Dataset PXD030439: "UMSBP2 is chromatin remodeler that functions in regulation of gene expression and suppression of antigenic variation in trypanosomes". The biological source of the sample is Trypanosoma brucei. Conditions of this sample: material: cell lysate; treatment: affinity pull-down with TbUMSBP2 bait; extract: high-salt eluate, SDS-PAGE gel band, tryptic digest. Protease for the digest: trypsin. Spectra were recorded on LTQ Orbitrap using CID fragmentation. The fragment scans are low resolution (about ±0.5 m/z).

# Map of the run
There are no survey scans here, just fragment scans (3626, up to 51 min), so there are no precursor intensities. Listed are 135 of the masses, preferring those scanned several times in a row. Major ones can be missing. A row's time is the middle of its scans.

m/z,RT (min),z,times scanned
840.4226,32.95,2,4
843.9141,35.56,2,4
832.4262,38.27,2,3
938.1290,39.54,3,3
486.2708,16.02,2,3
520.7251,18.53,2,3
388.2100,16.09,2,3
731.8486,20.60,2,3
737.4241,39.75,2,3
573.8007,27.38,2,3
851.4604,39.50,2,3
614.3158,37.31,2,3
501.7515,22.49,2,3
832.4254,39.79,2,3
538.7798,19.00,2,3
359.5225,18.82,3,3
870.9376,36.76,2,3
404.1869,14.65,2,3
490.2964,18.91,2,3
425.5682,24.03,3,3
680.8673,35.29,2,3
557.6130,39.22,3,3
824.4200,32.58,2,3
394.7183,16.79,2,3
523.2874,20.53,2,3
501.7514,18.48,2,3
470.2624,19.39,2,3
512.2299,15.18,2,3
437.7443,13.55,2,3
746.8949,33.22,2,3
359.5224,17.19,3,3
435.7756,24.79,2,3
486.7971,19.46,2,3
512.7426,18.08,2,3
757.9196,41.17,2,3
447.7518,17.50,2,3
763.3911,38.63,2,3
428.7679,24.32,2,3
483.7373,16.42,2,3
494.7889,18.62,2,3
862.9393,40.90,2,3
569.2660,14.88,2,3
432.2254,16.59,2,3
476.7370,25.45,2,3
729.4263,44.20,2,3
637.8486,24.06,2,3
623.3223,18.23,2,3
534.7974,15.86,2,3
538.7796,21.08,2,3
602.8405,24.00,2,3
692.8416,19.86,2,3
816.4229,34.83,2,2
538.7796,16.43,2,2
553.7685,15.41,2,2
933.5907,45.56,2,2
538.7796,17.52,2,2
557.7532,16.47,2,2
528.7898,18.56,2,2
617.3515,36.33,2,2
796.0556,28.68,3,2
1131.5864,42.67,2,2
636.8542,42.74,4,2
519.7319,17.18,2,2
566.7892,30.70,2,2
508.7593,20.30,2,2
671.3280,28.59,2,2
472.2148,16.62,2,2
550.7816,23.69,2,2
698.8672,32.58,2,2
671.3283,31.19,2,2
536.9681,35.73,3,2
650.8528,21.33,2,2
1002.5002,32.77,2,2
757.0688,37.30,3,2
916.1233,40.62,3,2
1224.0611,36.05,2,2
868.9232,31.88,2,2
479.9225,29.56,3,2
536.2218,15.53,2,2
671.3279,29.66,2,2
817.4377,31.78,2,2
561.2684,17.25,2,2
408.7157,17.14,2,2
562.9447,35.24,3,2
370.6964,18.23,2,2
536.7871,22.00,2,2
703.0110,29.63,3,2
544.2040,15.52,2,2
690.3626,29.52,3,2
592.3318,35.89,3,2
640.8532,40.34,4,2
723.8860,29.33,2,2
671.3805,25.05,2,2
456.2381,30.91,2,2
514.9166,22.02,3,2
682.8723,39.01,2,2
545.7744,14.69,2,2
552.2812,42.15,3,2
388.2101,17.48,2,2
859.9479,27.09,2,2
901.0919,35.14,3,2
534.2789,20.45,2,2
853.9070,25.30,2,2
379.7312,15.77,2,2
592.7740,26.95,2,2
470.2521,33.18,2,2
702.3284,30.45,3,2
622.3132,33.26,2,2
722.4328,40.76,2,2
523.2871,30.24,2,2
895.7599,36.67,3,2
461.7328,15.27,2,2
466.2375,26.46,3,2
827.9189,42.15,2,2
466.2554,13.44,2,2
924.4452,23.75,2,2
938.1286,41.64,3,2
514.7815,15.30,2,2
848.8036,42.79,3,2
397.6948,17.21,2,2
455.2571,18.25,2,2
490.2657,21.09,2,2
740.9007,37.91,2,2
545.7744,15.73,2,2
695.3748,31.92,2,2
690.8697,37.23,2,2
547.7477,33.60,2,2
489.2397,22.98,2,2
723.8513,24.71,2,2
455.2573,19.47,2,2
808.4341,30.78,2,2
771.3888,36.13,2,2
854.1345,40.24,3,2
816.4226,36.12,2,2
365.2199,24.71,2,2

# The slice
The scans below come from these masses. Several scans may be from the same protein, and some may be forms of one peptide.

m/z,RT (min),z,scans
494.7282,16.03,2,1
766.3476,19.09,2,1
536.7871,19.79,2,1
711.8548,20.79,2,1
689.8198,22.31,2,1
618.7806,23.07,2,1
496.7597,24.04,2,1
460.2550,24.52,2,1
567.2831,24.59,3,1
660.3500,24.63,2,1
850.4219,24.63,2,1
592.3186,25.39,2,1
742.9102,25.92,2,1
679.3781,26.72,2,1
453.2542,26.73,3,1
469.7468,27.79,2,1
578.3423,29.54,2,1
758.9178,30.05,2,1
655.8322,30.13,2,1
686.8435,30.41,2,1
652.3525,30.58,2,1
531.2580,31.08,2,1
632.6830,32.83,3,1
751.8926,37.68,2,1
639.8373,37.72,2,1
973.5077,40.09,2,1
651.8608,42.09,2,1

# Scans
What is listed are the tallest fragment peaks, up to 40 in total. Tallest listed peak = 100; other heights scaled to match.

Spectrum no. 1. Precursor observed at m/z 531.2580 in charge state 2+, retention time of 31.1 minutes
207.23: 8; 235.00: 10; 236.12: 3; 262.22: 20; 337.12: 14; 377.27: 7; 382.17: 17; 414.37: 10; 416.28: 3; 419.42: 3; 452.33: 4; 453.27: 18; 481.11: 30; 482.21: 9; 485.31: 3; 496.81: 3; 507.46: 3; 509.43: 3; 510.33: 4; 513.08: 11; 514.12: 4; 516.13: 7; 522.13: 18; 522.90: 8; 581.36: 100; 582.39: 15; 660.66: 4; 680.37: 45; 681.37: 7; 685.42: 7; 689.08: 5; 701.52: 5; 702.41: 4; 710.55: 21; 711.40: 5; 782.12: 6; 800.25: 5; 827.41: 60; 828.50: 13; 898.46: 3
Peak labels: 262.22 y2+ | 377.27 y3+ | 581.36 y5+ | 680.37 y6+ | 827.41 y7+ | 414.37 y7++ | 898.46 y8+ | 235.00 b2+ | 382.17 b3+ | 481.11 b4+ | 685.42 b6+ | 800.25 b7+ | 207.23 a2+ | 453.27 a4+ | 510.33 a5+ | 522.13 p-H2O++ | 482.21 b4+ isotope | 582.39 y5+ isotope | 681.37 y6+ isotope | 828.50 y7+ isotope
Peptide candidates: {"YAFVGFDSR": "very high"}
From: RNA-binding protein, putative (30M24.225, Q586R7)

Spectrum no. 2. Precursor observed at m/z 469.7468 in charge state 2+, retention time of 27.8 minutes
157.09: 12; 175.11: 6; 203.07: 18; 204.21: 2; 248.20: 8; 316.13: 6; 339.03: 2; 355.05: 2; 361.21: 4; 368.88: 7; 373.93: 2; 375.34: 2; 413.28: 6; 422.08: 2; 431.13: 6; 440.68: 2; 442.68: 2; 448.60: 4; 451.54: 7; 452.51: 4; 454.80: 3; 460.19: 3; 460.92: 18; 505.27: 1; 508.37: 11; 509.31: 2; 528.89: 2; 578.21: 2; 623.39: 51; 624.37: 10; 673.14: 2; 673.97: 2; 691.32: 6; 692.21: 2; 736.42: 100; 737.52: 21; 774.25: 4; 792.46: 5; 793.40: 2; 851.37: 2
Peak labels: 248.20 y2+ | 361.21 y3+ | 508.37 y4+ | 623.39 y5+ | 736.42 y6+ | 368.88 y6++ | 203.07 b2+ | 316.13 b3+ | 431.13 b4+ | 578.21 b5+ | 691.32 b6+ | 792.46 b7+ | 413.28 b4-H2O+ | 774.25 b7-H2O+ | 175.11 a2+ | 460.92 p-H2O++ | 509.31 y4+ isotope | 624.37 y5+ isotope | 692.21 b6+ isotope | 737.52 y6+ isotope | 793.40 b7+ isotope
Peptide candidates: {"SDIDFITK": "very high"}
From: T-complex protein 1 subunit delta (Tb10.70.7050, Q38CD4)

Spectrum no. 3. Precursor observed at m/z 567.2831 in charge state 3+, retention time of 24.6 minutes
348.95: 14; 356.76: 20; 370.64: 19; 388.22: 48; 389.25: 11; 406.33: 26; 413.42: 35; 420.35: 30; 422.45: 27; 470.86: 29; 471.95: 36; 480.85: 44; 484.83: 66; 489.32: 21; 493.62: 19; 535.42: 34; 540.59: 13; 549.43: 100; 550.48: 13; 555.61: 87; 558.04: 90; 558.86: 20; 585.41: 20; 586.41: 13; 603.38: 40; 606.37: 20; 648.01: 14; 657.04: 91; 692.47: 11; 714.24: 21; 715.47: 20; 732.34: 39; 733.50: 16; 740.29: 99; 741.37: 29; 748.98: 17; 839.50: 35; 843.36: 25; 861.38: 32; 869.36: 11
Peak labels: 388.22 y4+ | 489.32 y5+ | 603.38 y6+ | 732.34 y7+ | 861.38 y8+ | 480.85 y9++ | 370.64 b7++ | 839.50 b8+ | 420.35 b8++ | 484.83 b9++ | 549.43 b10++ | 606.37 b11++ | 657.04 b12++ | 843.36 y8-H2O+ | 648.01 b12-H2O++ | 389.25 y4+ isotope | 733.50 y7+ isotope
Peptide candidates: {"FGHADLVVEENTPSGK": "very high"}
From: T-complex protein 1 subunit delta (Tb10.70.7050, Q38CD4)

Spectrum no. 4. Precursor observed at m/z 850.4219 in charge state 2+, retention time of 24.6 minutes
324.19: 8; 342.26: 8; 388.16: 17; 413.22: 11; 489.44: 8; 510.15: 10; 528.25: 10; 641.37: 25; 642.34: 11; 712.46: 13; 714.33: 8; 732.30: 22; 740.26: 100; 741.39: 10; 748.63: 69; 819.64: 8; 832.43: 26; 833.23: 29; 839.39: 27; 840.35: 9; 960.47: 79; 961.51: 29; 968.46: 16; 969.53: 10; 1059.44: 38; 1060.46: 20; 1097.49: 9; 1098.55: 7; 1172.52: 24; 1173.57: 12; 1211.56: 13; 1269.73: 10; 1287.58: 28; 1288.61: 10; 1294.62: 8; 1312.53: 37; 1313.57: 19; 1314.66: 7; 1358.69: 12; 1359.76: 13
The same neutral mass as scan 3, at another charge and at about the same time. The peaks in common include scan 3's b8+, y4+, y5+ and y7+.
Peak labels: 388.16 y4+ | 489.44 y5+ | 732.30 y7+ | 960.47 y9+ | 1059.44 y10+ | 1172.52 y11+ | 1287.58 y12+ | 1358.69 y13+ | 748.63 y14++ | 342.26 b3+ | 413.22 b4+ | 528.25 b5+ | 641.37 b6+ | 740.26 b7+ | 839.39 b8+ | 968.46 b9+ | 1097.49 b10+ | 1211.56 b11+ | 1312.53 b12+ | 714.33 y7-H2O+ | 324.19 b3-H2O+ | 510.15 b5-H2O+ | 1294.62 b12-H2O+ | 642.34 b6+ isotope | 741.39 b7+ isotope | 840.35 b8+ isotope | 961.51 y9+ isotope | 969.53 b9+ isotope | 1060.46 y10+ isotope | 1098.55 b10+ isotope | 1173.57 y11+ isotope | 1288.61 y12+ isotope | 1313.57 b12+ isotope
Peptide candidates: {"FGHADLVVEENTPSGK": "very high"}
From: T-complex protein 1 subunit delta (Tb10.70.7050, Q38CD4)

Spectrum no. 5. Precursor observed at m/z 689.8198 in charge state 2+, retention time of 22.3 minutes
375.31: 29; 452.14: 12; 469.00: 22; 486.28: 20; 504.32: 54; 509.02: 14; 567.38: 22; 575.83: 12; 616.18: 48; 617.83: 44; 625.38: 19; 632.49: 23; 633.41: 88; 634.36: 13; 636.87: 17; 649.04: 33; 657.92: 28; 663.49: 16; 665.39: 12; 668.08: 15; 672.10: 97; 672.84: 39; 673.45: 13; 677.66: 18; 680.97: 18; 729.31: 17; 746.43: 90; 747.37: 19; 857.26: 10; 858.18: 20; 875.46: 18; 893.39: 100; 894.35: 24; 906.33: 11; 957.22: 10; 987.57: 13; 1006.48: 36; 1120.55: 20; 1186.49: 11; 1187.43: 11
Peak labels: 375.31 y3+ | 504.32 y4+ | 746.43 y6+ | 893.39 y7+ | 1006.48 y8+ | 1120.55 y9+ | 617.83 y10++ | 486.28 b5+ | 875.46 b8+ | 1186.49 b11-H2O+ | 633.41 y5+ or b6+ | 729.31 b7-NH3+ or y6-NH3+ | 680.97 p-H2O++ | 747.37 y6+ isotope | 894.35 y7+ isotope
Peptide candidates: {"GSNNLM[Oxidation]LEEAER": "very high"}
From: T-complex protein 1 subunit delta (Tb10.70.7050, Q38CD4)

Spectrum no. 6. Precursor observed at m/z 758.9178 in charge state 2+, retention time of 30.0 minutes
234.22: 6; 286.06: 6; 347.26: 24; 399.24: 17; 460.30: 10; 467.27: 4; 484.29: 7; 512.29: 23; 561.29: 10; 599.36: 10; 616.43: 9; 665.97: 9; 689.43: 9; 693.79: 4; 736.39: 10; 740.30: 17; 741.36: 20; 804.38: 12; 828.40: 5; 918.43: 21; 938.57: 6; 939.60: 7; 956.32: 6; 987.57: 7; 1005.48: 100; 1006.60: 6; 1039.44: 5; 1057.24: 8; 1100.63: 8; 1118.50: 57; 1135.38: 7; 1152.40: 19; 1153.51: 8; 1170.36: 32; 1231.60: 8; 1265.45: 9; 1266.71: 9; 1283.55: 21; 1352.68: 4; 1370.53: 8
Peak labels: 234.22 y2+ | 347.26 y3+ | 460.30 y4+ | 561.29 y5+ | 689.43 y7+ | 804.38 y8+ | 918.43 y9+ | 1005.48 y10+ | 1118.50 y11+ | 1231.60 y12+ | 616.43 y12++ | 665.97 y13++ | 286.06 b3+ | 399.24 b4+ | 512.29 b5+ | 599.36 b6+ | 828.40 b8+ | 956.32 b10+ | 1057.24 b11+ | 1170.36 b12+ | 1283.55 b13+ | 1370.53 b14+ | 987.57 y10-H2O+ | 1100.63 y11-H2O+ | 938.57 b10-H2O+ | 1039.44 b11-H2O+ | 1152.40 b12-H2O+ | 1265.45 b13-H2O+ | 1266.71 b13-NH3+ | 1352.68 b14-H2O+ | 484.29 a5+ | 1006.60 y10+ isotope
Peptide candidates: {"GEVIISNDGATILSK": "very high"}
From: T-complex protein 1 subunit delta (Tb10.70.7050, Q38CD4)

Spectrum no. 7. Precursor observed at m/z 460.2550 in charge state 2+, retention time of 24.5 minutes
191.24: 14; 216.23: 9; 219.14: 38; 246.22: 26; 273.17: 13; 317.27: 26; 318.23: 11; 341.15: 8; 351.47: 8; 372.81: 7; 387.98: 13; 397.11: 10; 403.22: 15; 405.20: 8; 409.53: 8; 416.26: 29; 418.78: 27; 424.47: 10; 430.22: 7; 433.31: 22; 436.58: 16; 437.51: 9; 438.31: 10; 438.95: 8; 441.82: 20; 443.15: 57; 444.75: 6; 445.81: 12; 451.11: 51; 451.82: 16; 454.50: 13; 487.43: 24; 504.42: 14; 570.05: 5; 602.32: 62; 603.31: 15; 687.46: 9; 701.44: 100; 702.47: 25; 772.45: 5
Peak labels: 246.22 y2+ | 317.27 y3+ | 416.26 y4+ | 487.43 y5+ | 602.32 y6+ | 701.44 y7+ | 351.47 y7++ | 772.45 y8+ | 219.14 b2+ | 318.23 b3+ | 433.31 b4+ | 504.42 b5+ | 191.24 a2+ | 405.20 a4+ | 451.11 p-H2O++ | 702.47 y7+ isotope
Peptide candidates: {"FAVDAVAAR": "very high"}
From: Meiosis-specific nuclear structural protein 1 (Tb06.26G9.660, Q587B8)

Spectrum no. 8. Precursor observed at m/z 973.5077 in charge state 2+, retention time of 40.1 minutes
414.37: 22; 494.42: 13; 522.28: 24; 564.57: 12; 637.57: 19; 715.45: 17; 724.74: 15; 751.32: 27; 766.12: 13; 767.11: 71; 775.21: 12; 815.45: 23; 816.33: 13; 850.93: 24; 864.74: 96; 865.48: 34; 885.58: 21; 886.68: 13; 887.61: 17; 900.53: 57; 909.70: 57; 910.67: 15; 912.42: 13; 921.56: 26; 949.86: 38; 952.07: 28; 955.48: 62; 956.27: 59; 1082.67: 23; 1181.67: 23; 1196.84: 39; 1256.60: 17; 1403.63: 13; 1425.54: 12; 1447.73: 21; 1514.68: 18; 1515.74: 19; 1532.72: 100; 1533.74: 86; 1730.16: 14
Peak labels: nothing assigned
Peptide candidates: no reliable match

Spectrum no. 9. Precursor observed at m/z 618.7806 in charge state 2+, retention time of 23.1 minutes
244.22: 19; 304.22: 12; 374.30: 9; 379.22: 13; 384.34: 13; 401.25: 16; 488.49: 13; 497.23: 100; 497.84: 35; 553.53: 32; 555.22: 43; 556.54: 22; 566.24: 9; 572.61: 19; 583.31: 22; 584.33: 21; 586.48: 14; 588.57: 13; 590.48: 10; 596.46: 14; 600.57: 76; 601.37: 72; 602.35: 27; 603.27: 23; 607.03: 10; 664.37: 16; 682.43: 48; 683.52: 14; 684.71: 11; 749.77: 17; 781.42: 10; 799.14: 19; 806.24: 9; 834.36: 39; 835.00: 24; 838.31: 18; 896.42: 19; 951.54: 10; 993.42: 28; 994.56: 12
Peak labels: 379.22 y3+ | 553.53 y5+ | 682.43 y6+ | 781.42 y7+ | 896.42 y8+ | 993.42 y9+ | 497.23 y9++ | 583.31 y11++ | 244.22 b3+ | 555.22 b6+ | 664.37 y6-H2O+ | 683.52 y6+ isotope | 994.56 y9+ isotope
Peptide candidates: {"AGDPDVESSFGR": "very high"}
From: Uncharacterized protein (TB927.1.1420, Q4GZ77)

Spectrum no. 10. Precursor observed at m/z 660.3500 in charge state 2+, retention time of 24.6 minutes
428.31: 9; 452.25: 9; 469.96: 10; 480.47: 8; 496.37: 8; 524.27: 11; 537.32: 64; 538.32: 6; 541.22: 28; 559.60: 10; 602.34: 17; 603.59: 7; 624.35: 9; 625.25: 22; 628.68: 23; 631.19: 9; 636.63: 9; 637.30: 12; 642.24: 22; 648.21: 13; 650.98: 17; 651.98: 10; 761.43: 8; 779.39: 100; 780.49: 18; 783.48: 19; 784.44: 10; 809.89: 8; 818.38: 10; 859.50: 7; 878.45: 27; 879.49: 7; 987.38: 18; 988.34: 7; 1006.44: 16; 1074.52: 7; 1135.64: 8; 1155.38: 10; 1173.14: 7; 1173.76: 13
Peak labels: 480.47 y4+ | 537.32 y5+ | 779.39 y7+ | 878.45 y8+ | 1006.44 y9+ | 1135.64 y10+ | 541.22 b5+ | 783.48 b7+ | 987.38 b9+ | 1074.52 b10+ | 1173.76 b11+ | 648.21 y6-H2O+ | 761.43 y7-H2O+ | 524.27 b5-NH3+ | 637.30 b6-NH3+ | 538.32 y5+ isotope | 780.49 y7+ isotope | 784.44 b7+ isotope | 879.49 y8+ isotope | 988.34 b9+ isotope
Peptide candidates: {"LAEQVLEGM[Oxidation]SVK": "very high"}
From: T-complex protein 1 subunit delta (Tb10.70.7050, Q38CD4)

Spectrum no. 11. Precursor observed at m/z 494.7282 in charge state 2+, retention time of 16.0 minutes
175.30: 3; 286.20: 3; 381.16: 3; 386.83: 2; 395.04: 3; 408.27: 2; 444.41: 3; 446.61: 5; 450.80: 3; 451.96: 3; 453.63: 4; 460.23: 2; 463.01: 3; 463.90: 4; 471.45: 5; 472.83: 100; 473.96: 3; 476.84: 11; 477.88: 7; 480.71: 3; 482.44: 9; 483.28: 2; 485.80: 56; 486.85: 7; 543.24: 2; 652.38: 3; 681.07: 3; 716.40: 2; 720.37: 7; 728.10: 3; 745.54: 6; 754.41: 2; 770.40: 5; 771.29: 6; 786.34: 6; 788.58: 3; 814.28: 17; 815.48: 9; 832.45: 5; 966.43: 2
Peak labels: nothing assigned
Peptide candidates: no reliable match

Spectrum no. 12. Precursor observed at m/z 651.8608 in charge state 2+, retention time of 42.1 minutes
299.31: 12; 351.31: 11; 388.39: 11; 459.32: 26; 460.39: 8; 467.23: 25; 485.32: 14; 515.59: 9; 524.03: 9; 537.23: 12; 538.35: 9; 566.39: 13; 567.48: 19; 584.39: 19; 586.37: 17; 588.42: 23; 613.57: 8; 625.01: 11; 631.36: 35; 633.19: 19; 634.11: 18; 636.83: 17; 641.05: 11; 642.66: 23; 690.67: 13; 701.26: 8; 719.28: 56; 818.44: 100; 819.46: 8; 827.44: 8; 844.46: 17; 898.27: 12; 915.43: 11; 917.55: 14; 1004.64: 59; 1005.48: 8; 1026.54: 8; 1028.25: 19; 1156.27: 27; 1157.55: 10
Peak labels: 388.39 y3+ | 459.32 y4+ | 588.42 y5+ | 719.28 y6+ | 818.44 y7+ | 917.55 y8+ | 1004.64 y9+ | 299.31 b3+ | 485.32 b5+ | 584.39 b6+ | 844.46 b8+ | 915.43 b9+ | 467.23 b5-H2O+ | 566.39 b6-H2O+ | 827.44 b8-NH3+ | 460.39 y4+ isotope | 819.46 y7+ isotope | 1005.48 y9+ isotope
Peptide candidates: {"NALSVVMEALQK": "very high"}
From: T-complex protein 1 subunit eta (Tb09.211.2570, Q38DP9)

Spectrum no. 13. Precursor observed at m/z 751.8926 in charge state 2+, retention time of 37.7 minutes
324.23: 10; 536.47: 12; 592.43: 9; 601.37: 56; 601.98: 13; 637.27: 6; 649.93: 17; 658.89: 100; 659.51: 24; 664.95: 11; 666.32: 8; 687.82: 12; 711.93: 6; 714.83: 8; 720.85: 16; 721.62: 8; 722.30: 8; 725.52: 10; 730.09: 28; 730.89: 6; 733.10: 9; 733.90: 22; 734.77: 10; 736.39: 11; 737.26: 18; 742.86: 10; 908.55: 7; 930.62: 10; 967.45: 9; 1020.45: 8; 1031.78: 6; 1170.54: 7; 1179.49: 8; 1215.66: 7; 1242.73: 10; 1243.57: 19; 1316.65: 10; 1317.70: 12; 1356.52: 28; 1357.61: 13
Peak labels: nothing assigned
Peptide candidates: none found

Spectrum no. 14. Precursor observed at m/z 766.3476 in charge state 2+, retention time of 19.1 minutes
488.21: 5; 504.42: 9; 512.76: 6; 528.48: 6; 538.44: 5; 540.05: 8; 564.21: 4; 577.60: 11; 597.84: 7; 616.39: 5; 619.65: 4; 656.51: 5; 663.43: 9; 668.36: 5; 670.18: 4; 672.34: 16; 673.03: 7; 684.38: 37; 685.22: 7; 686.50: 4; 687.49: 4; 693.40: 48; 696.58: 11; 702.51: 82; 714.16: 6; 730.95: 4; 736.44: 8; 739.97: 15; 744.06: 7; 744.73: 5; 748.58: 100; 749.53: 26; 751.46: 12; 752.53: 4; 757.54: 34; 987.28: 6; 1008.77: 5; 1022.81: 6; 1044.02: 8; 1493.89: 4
Peak labels: nothing assigned
Peptide candidates: no peptide assigned

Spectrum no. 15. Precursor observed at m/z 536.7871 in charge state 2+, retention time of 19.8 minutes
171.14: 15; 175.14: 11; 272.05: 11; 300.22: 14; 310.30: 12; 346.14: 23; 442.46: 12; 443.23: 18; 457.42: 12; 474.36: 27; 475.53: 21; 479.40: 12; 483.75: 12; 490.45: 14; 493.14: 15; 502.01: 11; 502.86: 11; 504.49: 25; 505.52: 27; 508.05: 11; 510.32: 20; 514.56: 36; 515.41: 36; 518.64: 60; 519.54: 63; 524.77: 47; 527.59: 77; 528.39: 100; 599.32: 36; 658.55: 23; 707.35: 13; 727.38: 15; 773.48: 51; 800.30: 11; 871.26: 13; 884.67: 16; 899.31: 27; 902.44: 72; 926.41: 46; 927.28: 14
Peak labels: 346.14 y3+ | 474.36 y4+ | 658.55 y6+ | 773.48 y7+ | 902.44 y8+ | 171.14 b2+ | 300.22 b3+ | 599.32 b6+ | 727.38 b7+ | 926.41 b9+ | 510.32 b5-H2O+ | 272.05 a3+ | 527.59 p-H2O++ | 927.28 b9+ isotope
Peptide candidates: {"AVEDLAQQAK": "very high"}
From: Meiosis-specific nuclear structural protein 1 (Tb06.26G9.660, Q587B8)

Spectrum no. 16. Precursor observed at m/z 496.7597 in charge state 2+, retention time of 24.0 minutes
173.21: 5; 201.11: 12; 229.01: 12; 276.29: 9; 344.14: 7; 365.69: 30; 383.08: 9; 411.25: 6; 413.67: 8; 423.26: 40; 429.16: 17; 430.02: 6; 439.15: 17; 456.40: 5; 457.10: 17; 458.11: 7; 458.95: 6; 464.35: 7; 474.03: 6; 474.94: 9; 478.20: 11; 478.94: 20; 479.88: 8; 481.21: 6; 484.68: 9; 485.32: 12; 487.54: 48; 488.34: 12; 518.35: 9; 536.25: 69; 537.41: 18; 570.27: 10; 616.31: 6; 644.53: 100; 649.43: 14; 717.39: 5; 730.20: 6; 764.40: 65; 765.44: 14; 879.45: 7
Peak labels: 276.29 y2+ | 423.26 y3+ | 536.25 y4+ | 649.43 y5+ | 764.40 y6+ | 383.08 y6++ | 879.45 y7+ | 229.01 b2+ | 344.14 b3+ | 457.10 b4+ | 570.27 b5+ | 717.39 b6+ | 518.35 y4-H2O+ | 439.15 b4-H2O+ | 201.11 a2+ | 487.54 p-H2O++ | 458.11 b4+ isotope | 537.41 y4+ isotope | 765.44 y6+ isotope
Peptide candidates: {"IDDIIM[Oxidation]TR": "very high"}
From: T-complex protein 1 subunit delta (Tb10.70.7050, Q38CD4)

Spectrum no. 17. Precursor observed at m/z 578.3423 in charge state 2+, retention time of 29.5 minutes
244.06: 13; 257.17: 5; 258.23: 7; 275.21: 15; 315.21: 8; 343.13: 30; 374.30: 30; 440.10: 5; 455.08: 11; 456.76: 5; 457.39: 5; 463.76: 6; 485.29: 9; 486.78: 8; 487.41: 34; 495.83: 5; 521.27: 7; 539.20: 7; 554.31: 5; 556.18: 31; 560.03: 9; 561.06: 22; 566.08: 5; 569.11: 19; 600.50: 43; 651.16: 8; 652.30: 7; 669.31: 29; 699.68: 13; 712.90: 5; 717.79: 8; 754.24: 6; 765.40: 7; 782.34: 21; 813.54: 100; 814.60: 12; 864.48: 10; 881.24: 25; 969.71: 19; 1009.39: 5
Peak labels: 275.21 y2+ | 374.30 y3+ | 487.41 y4+ | 600.50 y5+ | 699.68 y6+ | 813.54 y7+ | 456.76 y8++ | 969.71 y9+ | 485.29 y9++ | 244.06 b3+ | 343.13 b4+ | 556.18 b6+ | 669.31 b7+ | 782.34 b8+ | 1009.39 b10+ | 257.17 y2-H2O+ | 258.23 y2-NH3+ | 440.10 b5-NH3+ | 539.20 b6-NH3+ | 765.40 b8-NH3+ | 864.48 b9-NH3+ | 315.21 a4+ | 569.11 p-H2O++ | 814.60 y7+ isotope
Peptide candidates: {"DAGVNVLLVQK": "very high"}
From: T-complex protein 1 subunit delta (Tb10.70.7050, Q38CD4)

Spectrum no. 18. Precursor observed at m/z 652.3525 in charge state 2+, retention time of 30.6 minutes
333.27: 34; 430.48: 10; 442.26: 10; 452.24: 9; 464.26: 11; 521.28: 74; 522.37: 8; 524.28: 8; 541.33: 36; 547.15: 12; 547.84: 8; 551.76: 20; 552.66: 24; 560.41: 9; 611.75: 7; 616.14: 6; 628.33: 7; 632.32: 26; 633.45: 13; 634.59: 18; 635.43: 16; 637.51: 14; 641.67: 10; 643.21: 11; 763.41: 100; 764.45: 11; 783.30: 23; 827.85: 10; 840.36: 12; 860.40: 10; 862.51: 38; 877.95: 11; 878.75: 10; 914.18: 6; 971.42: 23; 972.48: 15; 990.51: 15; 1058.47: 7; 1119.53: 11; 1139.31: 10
Relative to scan 10, the neutral mass is about 16.00 Da lighter. Shared peaks include scan 10's b5+ and b7+. Shifted by that mass: that scan's b9+ to 971.42, b10+ to 1058.47, y4+ to 464.26, y5+ to 521.28, y7+ to 763.41.
Peak labels: 333.27 y3+ | 464.26 y4+ | 521.28 y5+ | 763.41 y7+ | 862.51 y8+ | 990.51 y9+ | 1119.53 y10+ | 560.41 y10++ | 442.26 b4+ | 541.33 b5+ | 783.30 b7+ | 840.36 b8+ | 971.42 b9+ | 1058.47 b10+ | 632.32 y6-H2O+ | 524.28 b5-NH3+ | 643.21 p-H2O++ | 522.37 y5+ isotope | 633.45 y6-H2O+ isotope | 764.45 y7+ isotope
Peptide candidates: {"LAEQVLEGMSVK": "very high"}
From: T-complex protein 1 subunit delta (Tb10.70.7050, Q38CD4)

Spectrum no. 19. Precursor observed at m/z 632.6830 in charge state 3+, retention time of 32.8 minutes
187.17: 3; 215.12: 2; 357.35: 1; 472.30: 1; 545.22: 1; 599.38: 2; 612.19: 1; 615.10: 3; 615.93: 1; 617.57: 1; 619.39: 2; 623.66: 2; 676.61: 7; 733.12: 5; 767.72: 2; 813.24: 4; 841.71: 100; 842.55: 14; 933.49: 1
Peak labels: 676.61 y12++ | 733.12 y13++ | 813.24 y14++ | 841.71 y15++ | 215.12 b2+
Peptide candidates: {"TIGC[Carbamidomethyl]LPVANIENLKPEK": "high"}
From: T-complex protein 1 subunit delta (Tb10.70.7050, Q38CD4)

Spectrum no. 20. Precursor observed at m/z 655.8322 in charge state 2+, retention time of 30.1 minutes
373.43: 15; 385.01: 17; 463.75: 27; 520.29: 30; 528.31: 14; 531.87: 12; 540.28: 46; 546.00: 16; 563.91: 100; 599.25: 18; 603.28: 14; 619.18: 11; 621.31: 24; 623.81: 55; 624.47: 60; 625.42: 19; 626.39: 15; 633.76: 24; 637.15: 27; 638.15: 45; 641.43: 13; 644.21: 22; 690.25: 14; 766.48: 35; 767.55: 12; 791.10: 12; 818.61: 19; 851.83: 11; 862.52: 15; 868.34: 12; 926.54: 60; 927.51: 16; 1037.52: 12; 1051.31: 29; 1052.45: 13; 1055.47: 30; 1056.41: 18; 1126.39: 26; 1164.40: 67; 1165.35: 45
Peak labels: 373.43 y3+ | 520.29 y4+ | 766.48 y6+ | 926.54 y7+ | 463.75 y7++ | 1055.47 y8+ | 528.31 y8++ | 1126.39 y9+ | 563.91 y9++ | 599.25 y10++ | 385.01 b4+ | 644.21 b6+ | 791.10 b7+ | 1051.31 b9+ | 1164.40 b10+ | 767.55 y6+ isotope | 927.51 y7+ isotope | 1052.45 b9+ isotope | 1056.41 y8+ isotope | 1165.35 b10+ isotope
Peptide candidates: {"LAAEC[Carbamidomethyl]VM[Oxidation]M[Oxidation]ILK": "very high"}
From: T-complex protein 1 subunit delta (Tb10.70.7050, Q38CD4)

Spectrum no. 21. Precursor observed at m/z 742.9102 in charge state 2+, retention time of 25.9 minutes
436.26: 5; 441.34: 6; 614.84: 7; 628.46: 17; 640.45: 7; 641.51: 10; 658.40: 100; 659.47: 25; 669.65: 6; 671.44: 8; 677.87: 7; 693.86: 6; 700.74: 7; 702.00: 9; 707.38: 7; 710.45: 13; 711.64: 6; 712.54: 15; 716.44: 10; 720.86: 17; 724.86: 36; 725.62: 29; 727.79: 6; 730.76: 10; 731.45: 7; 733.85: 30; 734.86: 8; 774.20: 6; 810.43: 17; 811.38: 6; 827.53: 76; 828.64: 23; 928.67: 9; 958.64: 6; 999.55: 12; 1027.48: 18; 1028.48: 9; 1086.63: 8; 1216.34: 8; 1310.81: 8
Peak labels: 658.40 y6+ | 1086.63 y10+ | 641.51 b5+ | 712.54 b6+ | 827.53 b7+ | 928.67 b8+ | 1310.81 b12+ | 441.34 y4-NH3+ | 640.45 y6-H2O+ | 810.43 b7-NH3+ | 733.85 p-H2O++ | 659.47 y6+ isotope | 811.38 b7-NH3+ isotope | 828.64 b7+ isotope
Peptide candidates: {"RLEEIADTVPVSR": "very high"}
From: T-complex protein 1 subunit epsilon (Tb11.01.5860, Q382B2)

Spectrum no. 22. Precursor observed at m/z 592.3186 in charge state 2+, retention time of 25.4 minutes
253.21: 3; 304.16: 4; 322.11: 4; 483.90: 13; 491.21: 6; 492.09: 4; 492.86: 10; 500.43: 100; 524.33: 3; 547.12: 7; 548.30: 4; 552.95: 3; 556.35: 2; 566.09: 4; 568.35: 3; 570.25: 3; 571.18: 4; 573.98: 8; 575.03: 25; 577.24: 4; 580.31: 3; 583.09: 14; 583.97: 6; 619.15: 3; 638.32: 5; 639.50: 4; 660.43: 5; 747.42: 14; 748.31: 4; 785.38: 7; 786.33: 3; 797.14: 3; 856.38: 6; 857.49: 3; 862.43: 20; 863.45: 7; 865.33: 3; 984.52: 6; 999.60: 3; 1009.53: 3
Peak labels: 547.12 y4+ | 660.43 y5+ | 747.42 y6+ | 862.43 y7+ | 999.60 y8+ | 500.43 y8++ | 322.11 b3+ | 524.33 b5+ | 1009.53 b9+ | 304.16 b3-H2O+ | 583.09 p-H2O++ | 748.31 y6+ isotope | 863.45 y7+ isotope
Peptide candidates: {"ALHDSLC[Carbamidomethyl]VIR": "very high"}
From: T-complex protein 1 subunit delta (Tb10.70.7050, Q38CD4)

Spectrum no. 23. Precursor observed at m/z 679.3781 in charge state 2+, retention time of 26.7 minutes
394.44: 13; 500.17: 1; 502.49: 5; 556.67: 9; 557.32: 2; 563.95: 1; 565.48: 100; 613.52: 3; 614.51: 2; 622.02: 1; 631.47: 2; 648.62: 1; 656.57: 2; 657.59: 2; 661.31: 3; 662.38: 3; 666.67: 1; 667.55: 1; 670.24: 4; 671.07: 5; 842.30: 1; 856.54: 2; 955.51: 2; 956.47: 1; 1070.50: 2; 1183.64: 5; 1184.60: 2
Peak labels: 502.49 y4+ | 394.44 y6++ | 565.48 y9++ | 856.54 b7+ | 1070.50 b9+ | 1183.64 b10+ | 613.52 y5-H2O+ | 556.67 y9-H2O++ | 1184.60 b10+ isotope
Peptide candidates: {"IDINDRETLIR": "very high"}
From: T-complex protein 1 subunit delta (Tb10.70.7050, Q38CD4)

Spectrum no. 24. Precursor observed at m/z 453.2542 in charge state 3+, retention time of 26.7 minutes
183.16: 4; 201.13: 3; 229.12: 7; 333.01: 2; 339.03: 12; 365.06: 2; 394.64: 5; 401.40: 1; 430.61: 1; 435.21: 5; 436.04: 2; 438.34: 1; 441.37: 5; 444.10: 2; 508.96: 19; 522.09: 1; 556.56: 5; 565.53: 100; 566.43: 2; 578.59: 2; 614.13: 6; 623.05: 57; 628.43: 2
Peak labels: 394.64 y6++ | 508.96 y8++ | 565.53 y9++ | 623.05 y10++ | 229.12 b2+
Peptide candidates: {"IDINDRETLIR": "very high"}
From: T-complex protein 1 subunit delta (Tb10.70.7050, Q38CD4)

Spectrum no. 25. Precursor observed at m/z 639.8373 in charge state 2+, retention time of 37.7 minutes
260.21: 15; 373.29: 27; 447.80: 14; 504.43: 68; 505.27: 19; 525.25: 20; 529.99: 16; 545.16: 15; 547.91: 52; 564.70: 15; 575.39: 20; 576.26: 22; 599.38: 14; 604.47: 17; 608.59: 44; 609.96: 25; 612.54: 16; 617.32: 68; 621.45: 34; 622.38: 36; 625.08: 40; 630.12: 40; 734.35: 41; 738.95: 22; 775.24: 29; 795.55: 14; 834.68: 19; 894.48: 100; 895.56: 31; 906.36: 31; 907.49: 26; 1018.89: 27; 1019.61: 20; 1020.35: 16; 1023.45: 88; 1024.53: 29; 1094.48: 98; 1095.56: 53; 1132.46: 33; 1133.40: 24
Relative to scan 20, this peptide measures about 31.99 Da lighter. Recurring here: that scan's y3+. Moved by the same mass, divided by the ion's charge: scan 20's b10+ to 1132.46, y6+ to 734.35, y7+ to 894.48, y7++ to 447.80, y8+ to 1023.45.
Peak labels: 260.21 y2+ | 373.29 y3+ | 504.43 y4+ | 734.35 y6+ | 894.48 y7+ | 447.80 y7++ | 1023.45 y8+ | 1094.48 y9+ | 547.91 y9++ | 545.16 b5+ | 775.24 b7+ | 906.36 b8+ | 1132.46 b10+ | 505.27 y4+ isotope | 895.56 y7+ isotope | 1024.53 y8+ isotope | 1095.56 y9+ isotope | 1133.40 b10+ isotope
Peptide candidates: {"LAAEC[Carbamidomethyl]VMMILK": "very high"}
From: T-complex protein 1 subunit delta (Tb10.70.7050, Q38CD4)

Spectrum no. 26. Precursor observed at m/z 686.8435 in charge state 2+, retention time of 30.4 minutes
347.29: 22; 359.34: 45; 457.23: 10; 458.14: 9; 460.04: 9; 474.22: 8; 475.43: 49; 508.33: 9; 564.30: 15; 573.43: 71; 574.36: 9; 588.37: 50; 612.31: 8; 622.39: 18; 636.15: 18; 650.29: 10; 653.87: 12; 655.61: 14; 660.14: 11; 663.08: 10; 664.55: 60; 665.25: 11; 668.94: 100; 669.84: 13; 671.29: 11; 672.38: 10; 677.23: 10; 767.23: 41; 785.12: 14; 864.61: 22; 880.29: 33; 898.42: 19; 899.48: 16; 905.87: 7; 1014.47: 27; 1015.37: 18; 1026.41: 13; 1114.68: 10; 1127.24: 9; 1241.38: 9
Peak labels: 347.29 y3+ | 475.43 y4+ | 588.37 y5+ | 864.61 y7+ | 1114.68 y9+ | 622.39 y10++ | 898.42 b7+ | 1026.41 b8+ | 457.23 y4-H2O+ | 767.23 b6-H2O+ | 880.29 b7-H2O+
Peptide candidates: {"EEYSYLLQTAR": "very high"}
From: T-complex protein 1 subunit epsilon (Tb11.01.5860, Q382B2)

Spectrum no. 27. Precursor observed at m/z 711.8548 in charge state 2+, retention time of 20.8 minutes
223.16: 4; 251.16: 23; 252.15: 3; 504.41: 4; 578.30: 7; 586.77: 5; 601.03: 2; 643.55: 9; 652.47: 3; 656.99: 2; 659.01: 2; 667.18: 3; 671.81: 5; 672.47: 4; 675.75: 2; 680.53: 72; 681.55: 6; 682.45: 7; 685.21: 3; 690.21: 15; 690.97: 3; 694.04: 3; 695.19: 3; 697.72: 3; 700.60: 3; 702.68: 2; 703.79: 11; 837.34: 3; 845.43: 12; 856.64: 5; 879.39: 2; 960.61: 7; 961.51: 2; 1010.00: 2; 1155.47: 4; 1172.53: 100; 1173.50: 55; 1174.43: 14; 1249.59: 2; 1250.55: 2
Peak labels: 845.43 y7+ | 960.61 y8+ | 1172.53 y10+ | 586.77 y10++ | 643.55 y11++ | 251.16 b2+ | 578.30 b5+ | 879.39 b8+ | 1155.47 y10-NH3+ | 223.16 a2+ | 703.79 p-NH3++ | 961.51 y8+ isotope | 1173.50 y10+ isotope
Peptide candidates: {"HLPDDATEQQLR": "very high"}
From: RNA-binding protein, putative (30M24.225, Q586R7)

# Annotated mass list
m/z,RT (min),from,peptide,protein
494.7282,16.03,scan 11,unknown,-
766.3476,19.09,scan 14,unknown,-
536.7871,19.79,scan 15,AVEDLAQQAK,Tb06.26G9.660
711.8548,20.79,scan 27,HLPDDATEQQLR,30M24.225
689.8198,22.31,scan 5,GSNNLM[Oxidation]LEEAER,T-complex protein 1 subunit delta (Q38CD4)
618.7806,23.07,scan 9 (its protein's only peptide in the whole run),AGDPDVESSFGR,Uncharacterized protein (Q4GZ77) (rests on one peptide)
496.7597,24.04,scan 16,IDDIIM[Oxidation]TR,T-complex protein 1 subunit delta (Q38CD4)
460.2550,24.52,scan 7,FAVDAVAAR,Tb06.26G9.660
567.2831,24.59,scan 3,FGHADLVVEENTPSGK,T-complex protein 1 subunit delta (Q38CD4)
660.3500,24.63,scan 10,LAEQVLEGM[Oxidation]SVK,T-complex protein 1 subunit delta (Q38CD4)
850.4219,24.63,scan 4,FGHADLVVEENTPSGK,T-complex protein 1 subunit delta (Q38CD4)
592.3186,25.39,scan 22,ALHDSLC[Carbamidomethyl]VIR,T-complex protein 1 subunit delta (Q38CD4)
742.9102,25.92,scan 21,RLEEIADTVPVSR,T-complex protein 1 subunit epsilon (Q382B2)
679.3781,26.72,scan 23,IDINDRETLIR,T-complex protein 1 subunit delta (Q38CD4)
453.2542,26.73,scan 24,IDINDRETLIR,T-complex protein 1 subunit delta (Q38CD4)
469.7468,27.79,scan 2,SDIDFITK,T-complex protein 1 subunit delta (Q38CD4)
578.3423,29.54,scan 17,DAGVNVLLVQK,T-complex protein 1 subunit delta (Q38CD4)
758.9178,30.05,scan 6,GEVIISNDGATILSK,T-complex protein 1 subunit delta (Q38CD4)
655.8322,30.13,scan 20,LAAEC[Carbamidomethyl]VM[Oxidation]M[Oxidation]ILK,T-complex protein 1 subunit delta (Q38CD4)
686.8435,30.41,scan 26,EEYSYLLQTAR,T-complex protein 1 subunit epsilon (Q382B2)
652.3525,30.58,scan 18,LAEQVLEGMSVK,T-complex protein 1 subunit delta (Q38CD4)
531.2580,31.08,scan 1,YAFVGFDSR,30M24.225
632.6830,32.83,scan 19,TIGC[Carbamidomethyl]LPVANIENLKPEK,T-complex protein 1 subunit delta (Q38CD4)
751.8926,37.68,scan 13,unknown,-
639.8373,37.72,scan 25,LAAEC[Carbamidomethyl]VMMILK,T-complex protein 1 subunit delta (Q38CD4)
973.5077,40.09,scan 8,unknown,-
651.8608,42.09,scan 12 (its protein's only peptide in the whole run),NALSVVMEALQK,T-complex protein 1 subunit eta (Q38DP9) (rests on one peptide)

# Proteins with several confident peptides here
- Scans 1 and 27: 2 peptides of RNA-binding protein, putative (30M24.225, Q586R7). These scans cover residues 131-142 and 162-170 of its 441 residues.
- Scans 2, 3, 4, 5, 6, 10, 16, 17, 18, 19, 20, 22, 23, 24 and 25: 11 peptides of T-complex protein 1 subunit delta (Tb10.70.7050, Q38CD4). These scans cover residues 52-66, 129-151, 279-289, 318-358, 387-408 and 517-535 of its 536 residues.
- Scans 7 and 15: 2 peptides of Meiosis-specific nuclear structural protein 1 (Tb06.26G9.660, Q587B8). These scans cover residues 170-178 and 335-344 of its 436 residues.
- Scans 21 and 26: 2 peptides of T-complex protein 1 subunit epsilon (Tb11.01.5860, Q382B2). These scans cover residues 143-166 of its 538 residues.